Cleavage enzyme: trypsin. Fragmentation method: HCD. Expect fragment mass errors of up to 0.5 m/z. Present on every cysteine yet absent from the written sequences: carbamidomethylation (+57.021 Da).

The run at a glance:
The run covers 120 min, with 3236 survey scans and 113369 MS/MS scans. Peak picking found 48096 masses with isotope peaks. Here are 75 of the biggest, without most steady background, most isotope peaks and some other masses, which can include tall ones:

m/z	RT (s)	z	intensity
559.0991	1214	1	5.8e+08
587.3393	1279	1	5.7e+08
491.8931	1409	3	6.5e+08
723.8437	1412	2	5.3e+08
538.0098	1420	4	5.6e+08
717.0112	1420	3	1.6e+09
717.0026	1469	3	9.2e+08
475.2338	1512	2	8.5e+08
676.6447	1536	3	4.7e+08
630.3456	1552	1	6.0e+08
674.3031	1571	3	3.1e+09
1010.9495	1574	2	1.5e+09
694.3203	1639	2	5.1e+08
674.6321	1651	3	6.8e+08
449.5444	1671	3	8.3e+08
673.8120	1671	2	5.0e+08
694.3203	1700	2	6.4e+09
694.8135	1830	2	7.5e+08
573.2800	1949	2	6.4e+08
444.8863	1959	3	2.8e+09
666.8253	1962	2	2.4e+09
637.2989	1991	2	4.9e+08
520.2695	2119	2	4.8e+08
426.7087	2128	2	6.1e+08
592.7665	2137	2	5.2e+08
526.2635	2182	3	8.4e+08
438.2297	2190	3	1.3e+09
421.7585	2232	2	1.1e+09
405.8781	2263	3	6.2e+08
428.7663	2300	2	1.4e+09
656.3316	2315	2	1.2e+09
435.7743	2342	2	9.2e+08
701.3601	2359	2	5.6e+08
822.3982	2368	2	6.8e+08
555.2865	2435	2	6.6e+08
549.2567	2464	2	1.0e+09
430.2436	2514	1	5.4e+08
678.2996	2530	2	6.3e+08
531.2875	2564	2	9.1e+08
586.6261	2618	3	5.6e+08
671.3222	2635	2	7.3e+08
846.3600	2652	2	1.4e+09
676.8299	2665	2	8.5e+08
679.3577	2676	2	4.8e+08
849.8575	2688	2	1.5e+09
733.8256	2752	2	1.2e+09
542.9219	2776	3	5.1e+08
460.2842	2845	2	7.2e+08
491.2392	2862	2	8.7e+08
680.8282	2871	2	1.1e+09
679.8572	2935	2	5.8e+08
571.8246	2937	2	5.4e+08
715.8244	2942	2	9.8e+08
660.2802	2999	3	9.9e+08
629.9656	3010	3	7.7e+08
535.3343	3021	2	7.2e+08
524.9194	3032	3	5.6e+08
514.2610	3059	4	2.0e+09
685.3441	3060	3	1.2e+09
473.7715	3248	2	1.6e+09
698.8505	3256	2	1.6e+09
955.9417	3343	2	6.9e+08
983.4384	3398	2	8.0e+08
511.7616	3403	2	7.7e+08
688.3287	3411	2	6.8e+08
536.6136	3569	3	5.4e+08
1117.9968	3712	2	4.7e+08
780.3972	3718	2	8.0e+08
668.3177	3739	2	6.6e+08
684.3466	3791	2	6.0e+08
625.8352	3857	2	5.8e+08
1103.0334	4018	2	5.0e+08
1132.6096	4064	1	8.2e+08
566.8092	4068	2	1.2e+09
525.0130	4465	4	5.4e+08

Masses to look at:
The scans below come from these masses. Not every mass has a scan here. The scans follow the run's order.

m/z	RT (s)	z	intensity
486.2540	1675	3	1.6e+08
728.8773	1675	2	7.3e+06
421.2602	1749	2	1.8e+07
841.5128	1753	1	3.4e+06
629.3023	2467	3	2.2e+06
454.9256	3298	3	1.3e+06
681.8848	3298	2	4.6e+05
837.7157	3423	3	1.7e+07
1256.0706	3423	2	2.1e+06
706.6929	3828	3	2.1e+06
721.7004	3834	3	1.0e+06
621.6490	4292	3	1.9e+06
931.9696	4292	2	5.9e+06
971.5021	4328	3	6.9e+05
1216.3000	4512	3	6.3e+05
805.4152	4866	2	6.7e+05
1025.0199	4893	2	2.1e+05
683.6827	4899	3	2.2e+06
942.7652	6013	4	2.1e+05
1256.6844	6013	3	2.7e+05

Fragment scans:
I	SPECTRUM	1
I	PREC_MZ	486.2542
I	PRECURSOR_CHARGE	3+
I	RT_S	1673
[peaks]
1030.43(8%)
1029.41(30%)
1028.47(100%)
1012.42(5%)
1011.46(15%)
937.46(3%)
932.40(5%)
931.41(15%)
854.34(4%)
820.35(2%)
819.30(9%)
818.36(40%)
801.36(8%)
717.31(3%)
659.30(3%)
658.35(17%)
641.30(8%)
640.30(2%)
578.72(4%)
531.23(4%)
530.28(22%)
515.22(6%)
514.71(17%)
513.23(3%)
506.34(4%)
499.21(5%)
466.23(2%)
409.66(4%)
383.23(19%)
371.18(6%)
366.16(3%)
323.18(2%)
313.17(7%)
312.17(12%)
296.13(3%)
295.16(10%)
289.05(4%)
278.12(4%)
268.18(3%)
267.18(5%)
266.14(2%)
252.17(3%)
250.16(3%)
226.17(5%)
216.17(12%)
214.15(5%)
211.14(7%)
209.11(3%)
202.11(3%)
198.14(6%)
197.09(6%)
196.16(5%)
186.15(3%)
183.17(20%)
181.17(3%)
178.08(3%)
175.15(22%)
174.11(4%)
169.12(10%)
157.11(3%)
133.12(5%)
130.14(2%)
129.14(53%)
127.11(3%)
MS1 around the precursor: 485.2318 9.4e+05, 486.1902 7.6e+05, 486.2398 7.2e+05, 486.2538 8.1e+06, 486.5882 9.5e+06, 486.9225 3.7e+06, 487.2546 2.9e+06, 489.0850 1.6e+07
Best match: VNSKPICQFAHR (confident, 99%)
Labelled peaks: 175.15 -> y1; 186.15 -> a2; 196.16 -> b2-H2O; 197.09 -> b2-NH3; 214.15 -> b2; 295.16 -> y2-NH3; 312.17 -> y2; 366.16 -> y3-NH3; 383.23 -> y3; 409.66 -> y6++; 466.23 -> y7++; 513.23 -> y4-NH3; 514.71 -> y8++; 530.28 -> y4; 531.23 -> y4 isotope; 578.72 -> y9++; 640.30 -> y5-H2O; 641.30 -> y5-NH3; 658.35 -> y5; 659.30 -> y5 isotope; 801.36 -> y6-NH3; 818.36 -> y6; 819.30 -> y6 isotope; 931.41 -> y7; 932.40 -> y7 isotope; 1011.46 -> y8-NH3; 1012.42 -> y8-NH3 isotope; 1028.47 -> y8; 1029.41 -> y8 isotope

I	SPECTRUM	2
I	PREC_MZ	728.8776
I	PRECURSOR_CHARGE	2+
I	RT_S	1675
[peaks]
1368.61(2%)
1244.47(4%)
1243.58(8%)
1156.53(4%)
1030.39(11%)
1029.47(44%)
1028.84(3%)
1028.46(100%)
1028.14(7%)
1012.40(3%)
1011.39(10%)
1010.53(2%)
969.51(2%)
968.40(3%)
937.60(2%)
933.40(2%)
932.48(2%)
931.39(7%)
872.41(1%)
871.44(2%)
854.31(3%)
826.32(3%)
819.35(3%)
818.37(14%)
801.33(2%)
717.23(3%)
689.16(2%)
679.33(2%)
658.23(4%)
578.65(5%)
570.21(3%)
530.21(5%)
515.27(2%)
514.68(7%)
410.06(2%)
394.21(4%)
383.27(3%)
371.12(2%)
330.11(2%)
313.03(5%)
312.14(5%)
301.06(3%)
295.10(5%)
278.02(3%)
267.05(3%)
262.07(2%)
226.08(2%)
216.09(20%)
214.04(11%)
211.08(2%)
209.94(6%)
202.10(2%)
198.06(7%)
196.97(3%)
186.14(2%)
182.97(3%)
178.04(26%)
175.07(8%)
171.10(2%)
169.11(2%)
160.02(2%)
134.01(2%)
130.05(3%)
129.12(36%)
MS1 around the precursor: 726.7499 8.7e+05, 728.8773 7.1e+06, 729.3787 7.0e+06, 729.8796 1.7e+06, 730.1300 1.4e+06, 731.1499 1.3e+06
Same neutral mass as scan 1, in a different charge state and at about the same time. Shared peaks include that scan's y2, y3, y4, y5, y6, y7, y8 and y8++.
Best match: VNSKPICQFAHR (confident, 99%)
Labelled peaks: 175.07 -> y1; 196.97 -> b2-NH3; 214.04 -> b2; 295.10 -> y2-NH3; 301.06 -> b3; 312.14 -> y2; 383.27 -> y3; 514.68 -> y8++; 530.21 -> y4; 658.23 -> y5; 818.37 -> y6; 819.35 -> y6 isotope; 931.39 -> y7; 932.48 -> y7 isotope; 1011.39 -> y8-NH3; 1012.40 -> y8-NH3 isotope; 1028.46 -> y8; 1156.53 -> y9; 1243.58 -> y10; 1244.47 -> y10 isotope

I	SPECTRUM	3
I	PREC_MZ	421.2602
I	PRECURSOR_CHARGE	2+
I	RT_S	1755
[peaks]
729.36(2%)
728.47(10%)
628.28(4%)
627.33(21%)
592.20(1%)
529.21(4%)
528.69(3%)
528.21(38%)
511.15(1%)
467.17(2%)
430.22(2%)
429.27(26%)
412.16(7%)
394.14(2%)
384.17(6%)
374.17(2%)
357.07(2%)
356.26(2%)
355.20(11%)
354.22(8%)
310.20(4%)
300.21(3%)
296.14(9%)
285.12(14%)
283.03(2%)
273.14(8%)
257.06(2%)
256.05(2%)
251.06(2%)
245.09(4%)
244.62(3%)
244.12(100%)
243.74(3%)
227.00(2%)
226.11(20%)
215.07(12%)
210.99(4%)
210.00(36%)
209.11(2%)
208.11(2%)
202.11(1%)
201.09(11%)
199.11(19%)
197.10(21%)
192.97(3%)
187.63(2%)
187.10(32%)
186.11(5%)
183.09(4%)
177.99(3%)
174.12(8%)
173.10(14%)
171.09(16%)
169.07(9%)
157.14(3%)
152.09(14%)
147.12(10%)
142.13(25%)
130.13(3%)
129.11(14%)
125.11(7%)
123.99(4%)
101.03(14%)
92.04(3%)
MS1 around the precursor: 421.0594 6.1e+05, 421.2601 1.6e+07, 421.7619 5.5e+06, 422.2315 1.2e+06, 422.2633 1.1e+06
Best match: ILSGNLPK (probable, 90%)
Labelled peaks: 129.11 -> y1-H2O; 147.12 -> y1; 199.11 -> a2; 209.11 -> b2-H2O; 226.11 -> y2-H2O; 244.12 -> y2; 296.14 -> b3-H2O; 528.21 -> y5; 728.47 -> y7; 729.36 -> y7 isotope

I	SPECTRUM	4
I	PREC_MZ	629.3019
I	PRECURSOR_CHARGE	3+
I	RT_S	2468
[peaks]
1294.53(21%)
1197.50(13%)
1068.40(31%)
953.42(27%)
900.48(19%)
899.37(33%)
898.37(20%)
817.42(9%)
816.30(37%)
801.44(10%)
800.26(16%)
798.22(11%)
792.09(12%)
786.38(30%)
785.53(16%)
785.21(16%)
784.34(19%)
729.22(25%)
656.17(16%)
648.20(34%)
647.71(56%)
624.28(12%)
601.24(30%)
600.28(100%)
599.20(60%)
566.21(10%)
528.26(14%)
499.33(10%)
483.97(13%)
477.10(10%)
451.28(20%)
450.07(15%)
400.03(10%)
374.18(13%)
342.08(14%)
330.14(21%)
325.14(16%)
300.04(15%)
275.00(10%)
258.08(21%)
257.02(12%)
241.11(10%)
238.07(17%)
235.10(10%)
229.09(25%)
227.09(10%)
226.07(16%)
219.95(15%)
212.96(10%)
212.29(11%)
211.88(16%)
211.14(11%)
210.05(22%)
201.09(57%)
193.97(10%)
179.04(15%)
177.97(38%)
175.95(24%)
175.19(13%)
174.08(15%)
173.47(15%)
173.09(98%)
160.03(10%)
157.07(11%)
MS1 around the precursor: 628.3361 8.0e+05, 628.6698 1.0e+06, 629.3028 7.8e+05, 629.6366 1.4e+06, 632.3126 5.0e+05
Best match: SIEVYPEDHSEPQSLR (confident, 99%)
Labelled peaks: 157.07 -> y1-H2O; 173.09 -> a2; 201.09 -> b2; 330.14 -> b3; 477.10 -> y8++; 599.20 -> y10++; 600.28 -> y5; 601.24 -> y5 isotope; 647.71 -> y11++; 729.22 -> y12++ or y6; 800.26 -> b14++ or b7-H2O; 816.30 -> y7; 817.42 -> y7 isotope; 953.42 -> y8; 1068.40 -> y9; 1197.50 -> y10; 1294.53 -> y11

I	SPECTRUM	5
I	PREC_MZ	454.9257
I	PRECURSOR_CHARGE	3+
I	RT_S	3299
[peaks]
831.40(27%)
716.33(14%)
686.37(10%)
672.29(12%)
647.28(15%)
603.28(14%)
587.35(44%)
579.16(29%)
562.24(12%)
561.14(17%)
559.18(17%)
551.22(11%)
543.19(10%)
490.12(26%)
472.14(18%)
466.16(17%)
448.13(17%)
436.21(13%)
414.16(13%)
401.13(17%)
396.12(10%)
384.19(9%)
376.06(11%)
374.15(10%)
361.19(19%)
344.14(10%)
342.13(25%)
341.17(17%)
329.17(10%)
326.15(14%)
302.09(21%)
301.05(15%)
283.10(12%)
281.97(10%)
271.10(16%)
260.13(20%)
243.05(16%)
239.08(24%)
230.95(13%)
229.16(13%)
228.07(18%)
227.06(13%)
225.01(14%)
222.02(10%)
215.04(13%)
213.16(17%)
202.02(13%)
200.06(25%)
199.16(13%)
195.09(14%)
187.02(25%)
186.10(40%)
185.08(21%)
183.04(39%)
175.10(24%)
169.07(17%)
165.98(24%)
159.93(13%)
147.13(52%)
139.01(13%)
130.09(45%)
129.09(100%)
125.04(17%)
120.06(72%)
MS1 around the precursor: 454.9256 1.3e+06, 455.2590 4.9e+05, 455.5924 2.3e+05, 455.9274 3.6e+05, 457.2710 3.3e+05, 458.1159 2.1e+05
Best match: AQFGKDLIETLK (confident, 99%)
Labelled peaks: 120.06 -> imm F; 129.09 -> y1-H2O; 147.13 -> y1; 183.04 -> b2-NH3; 200.06 -> b2; 260.13 -> y2; 344.14 -> y3-NH3; 361.19 -> y3; 603.28 -> y5; 647.28 -> b6; 716.33 -> y6; 831.40 -> y7

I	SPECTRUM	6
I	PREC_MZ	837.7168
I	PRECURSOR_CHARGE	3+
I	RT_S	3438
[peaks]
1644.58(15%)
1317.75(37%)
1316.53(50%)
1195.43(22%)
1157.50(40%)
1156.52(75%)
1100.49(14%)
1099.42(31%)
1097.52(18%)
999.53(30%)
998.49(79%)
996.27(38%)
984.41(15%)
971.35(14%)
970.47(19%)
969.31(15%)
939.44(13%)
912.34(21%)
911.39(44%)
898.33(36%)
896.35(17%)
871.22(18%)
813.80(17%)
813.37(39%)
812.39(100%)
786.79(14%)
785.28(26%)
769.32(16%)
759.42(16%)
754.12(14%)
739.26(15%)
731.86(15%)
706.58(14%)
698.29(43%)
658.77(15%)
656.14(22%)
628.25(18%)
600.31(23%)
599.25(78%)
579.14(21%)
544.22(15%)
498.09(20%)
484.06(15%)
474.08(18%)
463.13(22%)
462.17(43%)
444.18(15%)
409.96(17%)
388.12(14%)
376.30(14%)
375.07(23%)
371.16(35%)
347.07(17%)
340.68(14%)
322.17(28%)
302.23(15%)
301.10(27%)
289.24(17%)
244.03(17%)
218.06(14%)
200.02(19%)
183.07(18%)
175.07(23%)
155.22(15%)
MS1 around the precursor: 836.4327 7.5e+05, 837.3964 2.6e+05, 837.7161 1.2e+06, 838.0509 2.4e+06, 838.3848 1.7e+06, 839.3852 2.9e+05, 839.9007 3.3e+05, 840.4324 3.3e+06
Best match: LPGFGDS(ph)IEAQCGTSVNVHSSLR (probable, 85%)
Labelled peaks: 175.07 -> y1; 183.07 -> a2; 375.07 -> y3; 444.18 -> y4-H2O or a5; 462.17 -> y4; 579.14 -> y11++; 599.25 -> y5; 600.31 -> y5 isotope; 656.14 -> b7-H3PO4; 658.77 -> y12++; 698.29 -> y6; 706.58 -> b13++; 754.12 -> b7; 769.32 -> b8-H3PO4; 812.39 -> y7; 813.37 -> y7 isotope; 813.80 -> y15-H2O++; 898.33 -> b9-H3PO4 or b17-H2O++; 911.39 -> y8; 912.34 -> y8 isotope; 969.31 -> b10-H3PO4; 996.27 -> b9; 998.49 -> y9; 999.53 -> y9 isotope; 1097.52 -> b11-H3PO4; 1099.42 -> y10; 1100.49 -> y10 isotope; 1156.52 -> y11; 1157.50 -> y11 isotope; 1195.43 -> b11; 1316.53 -> y12; 1644.58 -> y15

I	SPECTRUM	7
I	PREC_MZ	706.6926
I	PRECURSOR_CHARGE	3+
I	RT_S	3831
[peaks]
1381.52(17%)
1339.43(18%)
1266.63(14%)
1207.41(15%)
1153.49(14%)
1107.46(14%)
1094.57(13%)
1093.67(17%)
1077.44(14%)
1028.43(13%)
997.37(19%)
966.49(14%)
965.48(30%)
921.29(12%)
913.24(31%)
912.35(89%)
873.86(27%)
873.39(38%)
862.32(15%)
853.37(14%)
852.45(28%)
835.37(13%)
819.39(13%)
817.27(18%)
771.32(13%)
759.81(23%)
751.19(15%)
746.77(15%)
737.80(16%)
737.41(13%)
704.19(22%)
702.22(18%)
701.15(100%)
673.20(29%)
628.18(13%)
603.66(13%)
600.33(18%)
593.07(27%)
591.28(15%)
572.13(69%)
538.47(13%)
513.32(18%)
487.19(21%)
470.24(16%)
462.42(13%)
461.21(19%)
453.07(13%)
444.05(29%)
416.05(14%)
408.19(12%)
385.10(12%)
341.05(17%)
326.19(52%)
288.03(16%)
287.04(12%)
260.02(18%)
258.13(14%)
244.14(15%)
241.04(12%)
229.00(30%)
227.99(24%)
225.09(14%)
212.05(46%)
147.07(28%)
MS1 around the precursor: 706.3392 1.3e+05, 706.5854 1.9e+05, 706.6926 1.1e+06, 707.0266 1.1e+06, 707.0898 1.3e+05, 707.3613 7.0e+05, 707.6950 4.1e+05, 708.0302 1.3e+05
Best match: M(ox)D(-h2o)AQQEPNIQLDHLNLLK (likely, 80%) / M(ox)DAQQE(-h2o)PNIQLDHLNLLK (unlikely, 5%)
The site of the modification is ambiguous.
Labelled peaks, assuming the first: 147.07 -> y1; 244.14 -> y4++; 260.02 -> y2; 288.03 -> a3; 416.05 -> a4; 444.05 -> b4; 470.24 -> y4-NH3; 487.19 -> y4; 513.32 -> b9++; 572.13 -> b5; 600.33 -> y5; 603.66 -> y10++; 673.20 -> a6; 701.15 -> b6; 702.22 -> b6 isotope; 737.41 -> y6; 759.81 -> b13++; 835.37 -> y7-NH3; 852.45 -> y7; 853.37 -> y7 isotope; 873.39 -> b15++; 912.35 -> b8; 913.24 -> b8 isotope; 965.48 -> y8; 966.49 -> y8 isotope; 1093.67 -> y9; 1094.57 -> y9 isotope; 1153.49 -> b10; 1266.63 -> b11; 1381.52 -> b12

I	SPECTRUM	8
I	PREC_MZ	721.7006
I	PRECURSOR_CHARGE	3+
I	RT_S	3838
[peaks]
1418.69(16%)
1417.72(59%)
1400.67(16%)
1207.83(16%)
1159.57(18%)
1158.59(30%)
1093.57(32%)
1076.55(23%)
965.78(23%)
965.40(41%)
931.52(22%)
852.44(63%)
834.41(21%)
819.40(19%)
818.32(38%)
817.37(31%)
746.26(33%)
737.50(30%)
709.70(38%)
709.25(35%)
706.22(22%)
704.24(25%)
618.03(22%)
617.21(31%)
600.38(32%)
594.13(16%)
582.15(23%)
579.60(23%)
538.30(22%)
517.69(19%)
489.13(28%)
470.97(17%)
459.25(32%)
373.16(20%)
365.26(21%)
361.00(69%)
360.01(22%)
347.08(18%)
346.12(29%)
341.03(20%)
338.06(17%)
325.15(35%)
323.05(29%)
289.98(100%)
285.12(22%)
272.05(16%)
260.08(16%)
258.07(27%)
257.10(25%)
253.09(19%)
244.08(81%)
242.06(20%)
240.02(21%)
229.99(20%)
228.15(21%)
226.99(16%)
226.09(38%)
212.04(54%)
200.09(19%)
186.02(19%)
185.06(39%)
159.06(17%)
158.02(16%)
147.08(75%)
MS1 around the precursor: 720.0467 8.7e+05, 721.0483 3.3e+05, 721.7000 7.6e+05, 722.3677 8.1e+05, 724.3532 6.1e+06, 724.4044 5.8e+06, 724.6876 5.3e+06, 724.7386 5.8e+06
Best match: (carb)-MDAQQEPNIQLDHLNLLK (probable, 85%)
Labelled peaks: 147.08 -> y1; 242.06 -> y2-H2O; 244.08 -> y4++; 260.08 -> y2; 272.05 -> b2-H2O; 289.98 -> b2; 361.00 -> b3; 365.26 -> y9+++; 373.16 -> y3; 489.13 -> b4; 538.30 -> y9-H2O++; 600.38 -> y5; 617.21 -> b5; 709.70 -> y12++; 737.50 -> y6; 746.26 -> b6; 834.41 -> y7-H2O; 852.44 -> y7; 965.40 -> y8; 1076.55 -> y9-NH3; 1093.57 -> y9; 1417.72 -> y12; 1418.69 -> y12 isotope

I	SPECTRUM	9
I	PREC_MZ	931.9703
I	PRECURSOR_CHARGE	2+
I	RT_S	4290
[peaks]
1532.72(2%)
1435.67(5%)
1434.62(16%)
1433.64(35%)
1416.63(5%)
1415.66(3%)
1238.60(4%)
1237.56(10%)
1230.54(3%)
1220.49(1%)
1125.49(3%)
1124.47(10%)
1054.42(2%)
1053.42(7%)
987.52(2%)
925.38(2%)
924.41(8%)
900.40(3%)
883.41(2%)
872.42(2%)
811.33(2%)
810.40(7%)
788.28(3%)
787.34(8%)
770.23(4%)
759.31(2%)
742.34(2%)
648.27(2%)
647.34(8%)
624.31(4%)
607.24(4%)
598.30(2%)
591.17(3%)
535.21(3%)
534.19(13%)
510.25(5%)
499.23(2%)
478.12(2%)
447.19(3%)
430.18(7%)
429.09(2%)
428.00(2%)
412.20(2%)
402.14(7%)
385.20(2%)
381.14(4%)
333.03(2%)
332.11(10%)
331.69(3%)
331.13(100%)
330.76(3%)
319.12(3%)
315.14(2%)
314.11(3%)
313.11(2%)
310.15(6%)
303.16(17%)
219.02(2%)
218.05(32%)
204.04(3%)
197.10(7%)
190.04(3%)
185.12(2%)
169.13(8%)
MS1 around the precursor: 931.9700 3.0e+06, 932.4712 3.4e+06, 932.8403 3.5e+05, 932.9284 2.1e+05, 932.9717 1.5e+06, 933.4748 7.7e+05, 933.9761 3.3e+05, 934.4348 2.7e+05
Best match: CGLVPVLAENYLSQDGK (confident, 99%)
Labelled peaks: 190.04 -> a2; 204.04 -> y2; 218.05 -> b2; 303.16 -> a3; 313.11 -> b3-H2O; 314.11 -> b3-NH3; 319.12 -> y3; 331.13 -> b3; 402.14 -> a4; 412.20 -> b4-H2O; 429.09 -> y4-H2O; 447.19 -> y4; 499.23 -> a5; 534.19 -> y5; 535.21 -> y5 isotope; 598.30 -> a6; 647.34 -> y6; 648.27 -> y6 isotope; 924.41 -> y8; 925.38 -> y8 isotope; 1124.47 -> y10; 1125.49 -> y10 isotope; 1220.49 -> y11-NH3; 1237.56 -> y11; 1238.60 -> y11 isotope; 1415.66 -> y13-H2O; 1433.64 -> y13; 1434.62 -> y13 isotope; 1532.72 -> y14

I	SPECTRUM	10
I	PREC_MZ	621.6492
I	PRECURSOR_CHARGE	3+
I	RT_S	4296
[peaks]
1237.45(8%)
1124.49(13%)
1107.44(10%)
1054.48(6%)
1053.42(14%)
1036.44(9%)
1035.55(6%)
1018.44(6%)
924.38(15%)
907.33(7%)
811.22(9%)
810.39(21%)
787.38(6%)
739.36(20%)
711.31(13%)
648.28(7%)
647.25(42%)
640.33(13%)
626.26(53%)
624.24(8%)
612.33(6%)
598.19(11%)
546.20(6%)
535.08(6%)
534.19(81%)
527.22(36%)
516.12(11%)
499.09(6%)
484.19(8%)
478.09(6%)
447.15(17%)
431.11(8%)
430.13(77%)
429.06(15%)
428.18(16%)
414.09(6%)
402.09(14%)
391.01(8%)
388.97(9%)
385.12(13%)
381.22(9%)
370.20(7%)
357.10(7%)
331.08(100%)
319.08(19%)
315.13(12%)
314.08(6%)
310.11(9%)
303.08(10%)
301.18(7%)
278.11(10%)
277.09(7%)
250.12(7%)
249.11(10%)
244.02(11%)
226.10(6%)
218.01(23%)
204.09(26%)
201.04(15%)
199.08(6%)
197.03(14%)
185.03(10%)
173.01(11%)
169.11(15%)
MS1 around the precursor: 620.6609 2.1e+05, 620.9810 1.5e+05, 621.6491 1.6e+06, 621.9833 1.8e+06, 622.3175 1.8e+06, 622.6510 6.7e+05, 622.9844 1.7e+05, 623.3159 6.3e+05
Same neutral mass as scan 9, in a different charge state and at about the same time. The peaks in common include that scan's y2, y3, y4, y5, y6, y8, y10 and y11.
Best match: CGLVPVLAENYLSQDGK (confident, 99%)
Labelled peaks: 204.09 -> y2; 218.01 -> b2; 301.18 -> y3-H2O; 303.08 -> a3; 319.08 -> y3; 331.08 -> b3; 370.20 -> b7++; 430.13 -> b4; 431.11 -> b4 isotope; 447.15 -> y4; 516.12 -> y5-H2O; 534.19 -> y5; 535.08 -> y5 isotope; 626.26 -> b6; 647.25 -> y6; 648.28 -> y6 isotope; 739.36 -> b7; 810.39 -> y7 or b8; 907.33 -> y8-NH3; 924.38 -> y8; 1036.44 -> y9-NH3 or b10-NH3; 1053.42 -> y9 or b10; 1107.44 -> y10-NH3; 1124.49 -> y10; 1237.45 -> y11

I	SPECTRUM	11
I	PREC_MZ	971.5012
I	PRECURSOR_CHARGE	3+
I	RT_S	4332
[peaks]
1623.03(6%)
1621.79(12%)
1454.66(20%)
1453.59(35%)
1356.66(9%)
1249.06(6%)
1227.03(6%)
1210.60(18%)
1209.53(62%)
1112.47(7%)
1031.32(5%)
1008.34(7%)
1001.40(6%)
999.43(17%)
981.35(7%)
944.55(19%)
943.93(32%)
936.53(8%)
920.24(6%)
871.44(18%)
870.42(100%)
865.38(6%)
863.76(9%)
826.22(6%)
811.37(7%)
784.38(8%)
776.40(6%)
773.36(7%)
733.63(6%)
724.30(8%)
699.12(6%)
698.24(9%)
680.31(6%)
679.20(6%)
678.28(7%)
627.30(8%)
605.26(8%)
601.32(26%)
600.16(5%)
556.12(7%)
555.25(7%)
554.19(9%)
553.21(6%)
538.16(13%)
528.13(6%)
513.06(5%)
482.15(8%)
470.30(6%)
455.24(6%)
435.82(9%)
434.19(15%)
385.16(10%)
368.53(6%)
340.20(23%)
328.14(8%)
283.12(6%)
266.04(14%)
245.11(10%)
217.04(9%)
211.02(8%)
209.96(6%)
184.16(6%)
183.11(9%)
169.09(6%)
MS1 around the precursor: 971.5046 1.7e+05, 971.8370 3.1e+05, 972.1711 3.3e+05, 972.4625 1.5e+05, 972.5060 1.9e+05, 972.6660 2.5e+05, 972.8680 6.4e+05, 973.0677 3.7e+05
Best match: EVAGGAAAAAGLSPPAPAPFPLEPGDAAAAAAR (probable, 90%)
Labelled peaks: 211.02 -> b2-H2O; 266.04 -> y6++; 385.16 -> b10++; 435.82 -> y10++; 538.16 -> b7-H2O; 556.12 -> b7; 601.32 -> y7; 605.26 -> y13++; 627.30 -> b8; 680.31 -> b9-H2O; 698.24 -> b9; 773.36 -> y9; 811.37 -> y17++; 826.22 -> b11; 870.42 -> y10; 871.44 -> y10 isotope; 943.93 -> y20++; 981.35 -> y11-H2O; 999.43 -> y11; 1112.47 -> y12; 1209.53 -> y13; 1210.60 -> y13 isotope; 1356.66 -> y14; 1453.59 -> y15; 1454.66 -> y15 isotope; 1621.79 -> y17

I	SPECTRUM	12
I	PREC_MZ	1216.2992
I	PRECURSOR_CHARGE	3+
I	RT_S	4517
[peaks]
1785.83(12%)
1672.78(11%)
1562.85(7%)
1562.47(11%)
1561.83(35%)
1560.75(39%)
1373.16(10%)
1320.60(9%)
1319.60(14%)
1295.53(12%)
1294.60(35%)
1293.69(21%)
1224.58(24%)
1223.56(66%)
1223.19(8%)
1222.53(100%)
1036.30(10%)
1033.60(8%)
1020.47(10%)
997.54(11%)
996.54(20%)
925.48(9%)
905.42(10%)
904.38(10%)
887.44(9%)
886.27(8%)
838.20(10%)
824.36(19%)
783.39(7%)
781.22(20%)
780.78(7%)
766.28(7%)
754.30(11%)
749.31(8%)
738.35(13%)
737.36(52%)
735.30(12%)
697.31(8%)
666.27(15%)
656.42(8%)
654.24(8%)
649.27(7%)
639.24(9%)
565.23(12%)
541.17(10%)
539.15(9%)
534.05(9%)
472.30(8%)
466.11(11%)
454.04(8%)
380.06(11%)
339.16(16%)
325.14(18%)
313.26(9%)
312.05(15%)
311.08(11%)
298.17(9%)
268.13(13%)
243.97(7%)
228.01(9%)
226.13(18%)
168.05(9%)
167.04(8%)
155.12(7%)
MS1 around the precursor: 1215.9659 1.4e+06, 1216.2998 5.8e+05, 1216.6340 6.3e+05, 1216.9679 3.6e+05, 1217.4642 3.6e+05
Best match: AESPPLASPLLN(deam)GAPVQESPQPGLAPEATSPPASPLR with an M+2 precursor (probable, 90%)
Labelled peaks: 298.17 -> b6++; 472.30 -> y4; 649.27 -> b7-NH3; 666.27 -> b7; 735.30 -> b8-H2O; 737.36 -> y7; 738.35 -> y7 isotope; 780.78 -> y16++; 824.36 -> y8; 887.44 -> b18++; 925.48 -> y9; 996.54 -> y10; 997.54 -> y10 isotope; 1222.53 -> y12; 1293.69 -> y13; 1319.60 -> b14; 1320.60 -> b14 isotope; 1560.75 -> y16; 1561.83 -> y16 isotope; 1785.83 -> y18

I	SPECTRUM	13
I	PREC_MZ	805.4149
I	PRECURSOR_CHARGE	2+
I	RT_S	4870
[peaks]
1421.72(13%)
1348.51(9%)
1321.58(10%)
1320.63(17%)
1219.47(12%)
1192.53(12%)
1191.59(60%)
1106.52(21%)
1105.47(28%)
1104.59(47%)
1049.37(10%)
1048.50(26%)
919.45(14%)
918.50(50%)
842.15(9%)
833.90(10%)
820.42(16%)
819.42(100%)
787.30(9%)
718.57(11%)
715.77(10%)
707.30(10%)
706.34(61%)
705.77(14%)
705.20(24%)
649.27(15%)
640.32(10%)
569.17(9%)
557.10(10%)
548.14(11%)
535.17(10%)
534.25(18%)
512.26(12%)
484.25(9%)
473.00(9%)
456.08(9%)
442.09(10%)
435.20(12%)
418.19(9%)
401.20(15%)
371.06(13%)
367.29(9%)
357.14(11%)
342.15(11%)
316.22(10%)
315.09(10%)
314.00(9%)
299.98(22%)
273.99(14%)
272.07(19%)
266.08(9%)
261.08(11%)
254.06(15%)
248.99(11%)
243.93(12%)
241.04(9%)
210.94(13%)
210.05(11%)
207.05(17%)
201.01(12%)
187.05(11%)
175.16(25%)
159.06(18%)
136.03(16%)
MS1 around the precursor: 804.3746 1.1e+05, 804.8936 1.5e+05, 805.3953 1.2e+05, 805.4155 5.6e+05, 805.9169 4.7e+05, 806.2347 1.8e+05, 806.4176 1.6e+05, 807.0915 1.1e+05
Best match: TSTESWVLGDVFLR (confident, 99%)
Labelled peaks: 159.06 -> imm W; 175.16 -> y1; 272.07 -> b3-H2O; 401.20 -> b4-H2O or y7-H2O++; 418.19 -> y3-NH3; 435.20 -> y3; 534.25 -> y4; 649.27 -> y5; 706.34 -> y6; 707.30 -> y6 isotope; 819.42 -> y7; 820.42 -> y7 isotope; 918.50 -> y8; 919.45 -> y8 isotope; 1104.59 -> y9; 1105.47 -> y9 isotope; 1191.59 -> y10; 1192.53 -> y10 isotope; 1320.63 -> y11; 1321.58 -> y11 isotope; 1421.72 -> y12

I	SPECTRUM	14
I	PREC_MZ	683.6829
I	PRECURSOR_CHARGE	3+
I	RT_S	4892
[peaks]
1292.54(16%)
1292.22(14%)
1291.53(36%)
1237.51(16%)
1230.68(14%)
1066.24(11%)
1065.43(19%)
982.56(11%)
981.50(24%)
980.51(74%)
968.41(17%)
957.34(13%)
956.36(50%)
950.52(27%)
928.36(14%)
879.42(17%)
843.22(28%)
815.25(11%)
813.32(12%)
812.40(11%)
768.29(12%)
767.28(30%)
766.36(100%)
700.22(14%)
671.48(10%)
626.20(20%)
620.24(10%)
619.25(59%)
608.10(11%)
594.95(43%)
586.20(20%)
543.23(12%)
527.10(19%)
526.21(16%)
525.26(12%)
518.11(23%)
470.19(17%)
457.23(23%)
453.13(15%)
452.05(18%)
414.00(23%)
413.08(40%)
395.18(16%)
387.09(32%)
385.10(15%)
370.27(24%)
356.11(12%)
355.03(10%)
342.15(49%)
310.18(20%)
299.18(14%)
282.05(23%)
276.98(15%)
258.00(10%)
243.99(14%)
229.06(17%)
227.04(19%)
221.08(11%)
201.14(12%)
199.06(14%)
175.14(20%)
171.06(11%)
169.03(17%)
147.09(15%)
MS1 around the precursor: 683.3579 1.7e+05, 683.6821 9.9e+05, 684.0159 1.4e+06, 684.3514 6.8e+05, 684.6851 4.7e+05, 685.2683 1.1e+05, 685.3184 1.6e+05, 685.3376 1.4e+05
Best match: IGDQEFEHLPALLEFYK (confident, 99%)
Labelled peaks: 147.09 -> y1; 171.06 -> b2; 229.06 -> y3++; 310.18 -> y2; 457.23 -> y3; 525.26 -> b5-H2O; 526.21 -> b5-NH3 or b9-H2O++; 543.23 -> b5; 586.20 -> y4; 619.25 -> b11++; 671.48 -> y11-H2O++; 812.40 -> y6; 956.36 -> b8; 957.34 -> b8 isotope; 968.41 -> y16++; 980.51 -> y8; 981.50 -> y8 isotope; 1230.68 -> y10; 1237.51 -> b11

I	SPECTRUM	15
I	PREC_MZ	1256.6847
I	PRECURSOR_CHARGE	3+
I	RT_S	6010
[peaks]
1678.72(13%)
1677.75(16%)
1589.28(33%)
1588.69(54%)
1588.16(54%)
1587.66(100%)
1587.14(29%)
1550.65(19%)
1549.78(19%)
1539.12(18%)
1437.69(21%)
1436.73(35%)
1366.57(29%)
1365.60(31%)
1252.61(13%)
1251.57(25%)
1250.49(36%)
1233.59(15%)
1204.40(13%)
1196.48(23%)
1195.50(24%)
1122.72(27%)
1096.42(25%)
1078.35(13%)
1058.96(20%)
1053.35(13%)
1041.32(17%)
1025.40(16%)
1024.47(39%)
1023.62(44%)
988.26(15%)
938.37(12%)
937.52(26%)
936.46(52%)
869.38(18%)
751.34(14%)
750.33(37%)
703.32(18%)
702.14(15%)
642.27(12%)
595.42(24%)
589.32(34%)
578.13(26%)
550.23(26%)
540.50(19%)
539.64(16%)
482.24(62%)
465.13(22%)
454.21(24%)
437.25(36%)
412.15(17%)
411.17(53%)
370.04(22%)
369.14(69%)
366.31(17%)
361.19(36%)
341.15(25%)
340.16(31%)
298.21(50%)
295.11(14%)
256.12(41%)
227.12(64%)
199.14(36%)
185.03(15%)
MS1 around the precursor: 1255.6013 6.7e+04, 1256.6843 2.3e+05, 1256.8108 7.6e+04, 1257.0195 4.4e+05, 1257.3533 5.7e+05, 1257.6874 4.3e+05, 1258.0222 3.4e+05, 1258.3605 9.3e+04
Best match: LLILAAPPVGNIGDCSVVSTIQLADQVSPHLLDVSR (probable, 90%)
Labelled peaks: 199.14 -> a2; 227.12 -> b2; 295.11 -> y5++; 298.21 -> b6++; 340.16 -> b3; 361.19 -> y3; 589.32 -> y5; 595.42 -> b6; 936.46 -> y8; 937.52 -> y8 isotope; 1023.62 -> y9; 1122.72 -> y10; 1233.59 -> y11-NH3; 1365.60 -> y12; 1366.57 -> y12 isotope; 1436.73 -> y13; 1437.69 -> y13 isotope; 1539.12 -> y29++; 1549.78 -> y14; 1550.65 -> y14 isotope; 1587.66 -> y30++; 1677.75 -> y15; 1678.72 -> y15 isotope

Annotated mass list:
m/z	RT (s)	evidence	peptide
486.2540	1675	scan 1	VNSKPICQFAHR
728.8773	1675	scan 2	VNSKPICQFAHR
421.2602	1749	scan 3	ILSGNLPK
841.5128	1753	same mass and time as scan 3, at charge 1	ILSGNLPK
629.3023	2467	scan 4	SIEVYPEDHSEPQSLR
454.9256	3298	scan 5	AQFGKDLIETLK
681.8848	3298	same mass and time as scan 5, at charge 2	AQFGKDLIETLK
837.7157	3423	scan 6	LPGFGDS(ph)IEAQCGTSVNVHSSLR
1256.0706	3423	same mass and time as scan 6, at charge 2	LPGFGDS(ph)IEAQCGTSVNVHSSLR
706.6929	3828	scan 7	M(ox)D(-h2o)AQQEPNIQLDHLNLLK (site uncertain)
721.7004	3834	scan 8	(carb)-MDAQQEPNIQLDHLNLLK
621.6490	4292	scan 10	CGLVPVLAENYLSQDGK
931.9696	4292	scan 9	CGLVPVLAENYLSQDGK
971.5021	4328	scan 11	EVAGGAAAAAGLSPPAPAPFPLEPGDAAAAAAR
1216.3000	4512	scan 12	AESPPLASPLLN(deam)GAPVQESPQPGLAPEATSPPASPLR with an M+2 precursor
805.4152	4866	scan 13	TSTESWVLGDVFLR
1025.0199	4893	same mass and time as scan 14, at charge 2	IGDQEFEHLPALLEFYK
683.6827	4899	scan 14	IGDQEFEHLPALLEFYK
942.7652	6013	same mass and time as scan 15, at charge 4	LLILAAPPVGNIGDCSVVSTIQLADQVSPHLLDVSR
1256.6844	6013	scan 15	LLILAAPPVGNIGDCSVVSTIQLADQVSPHLLDVSR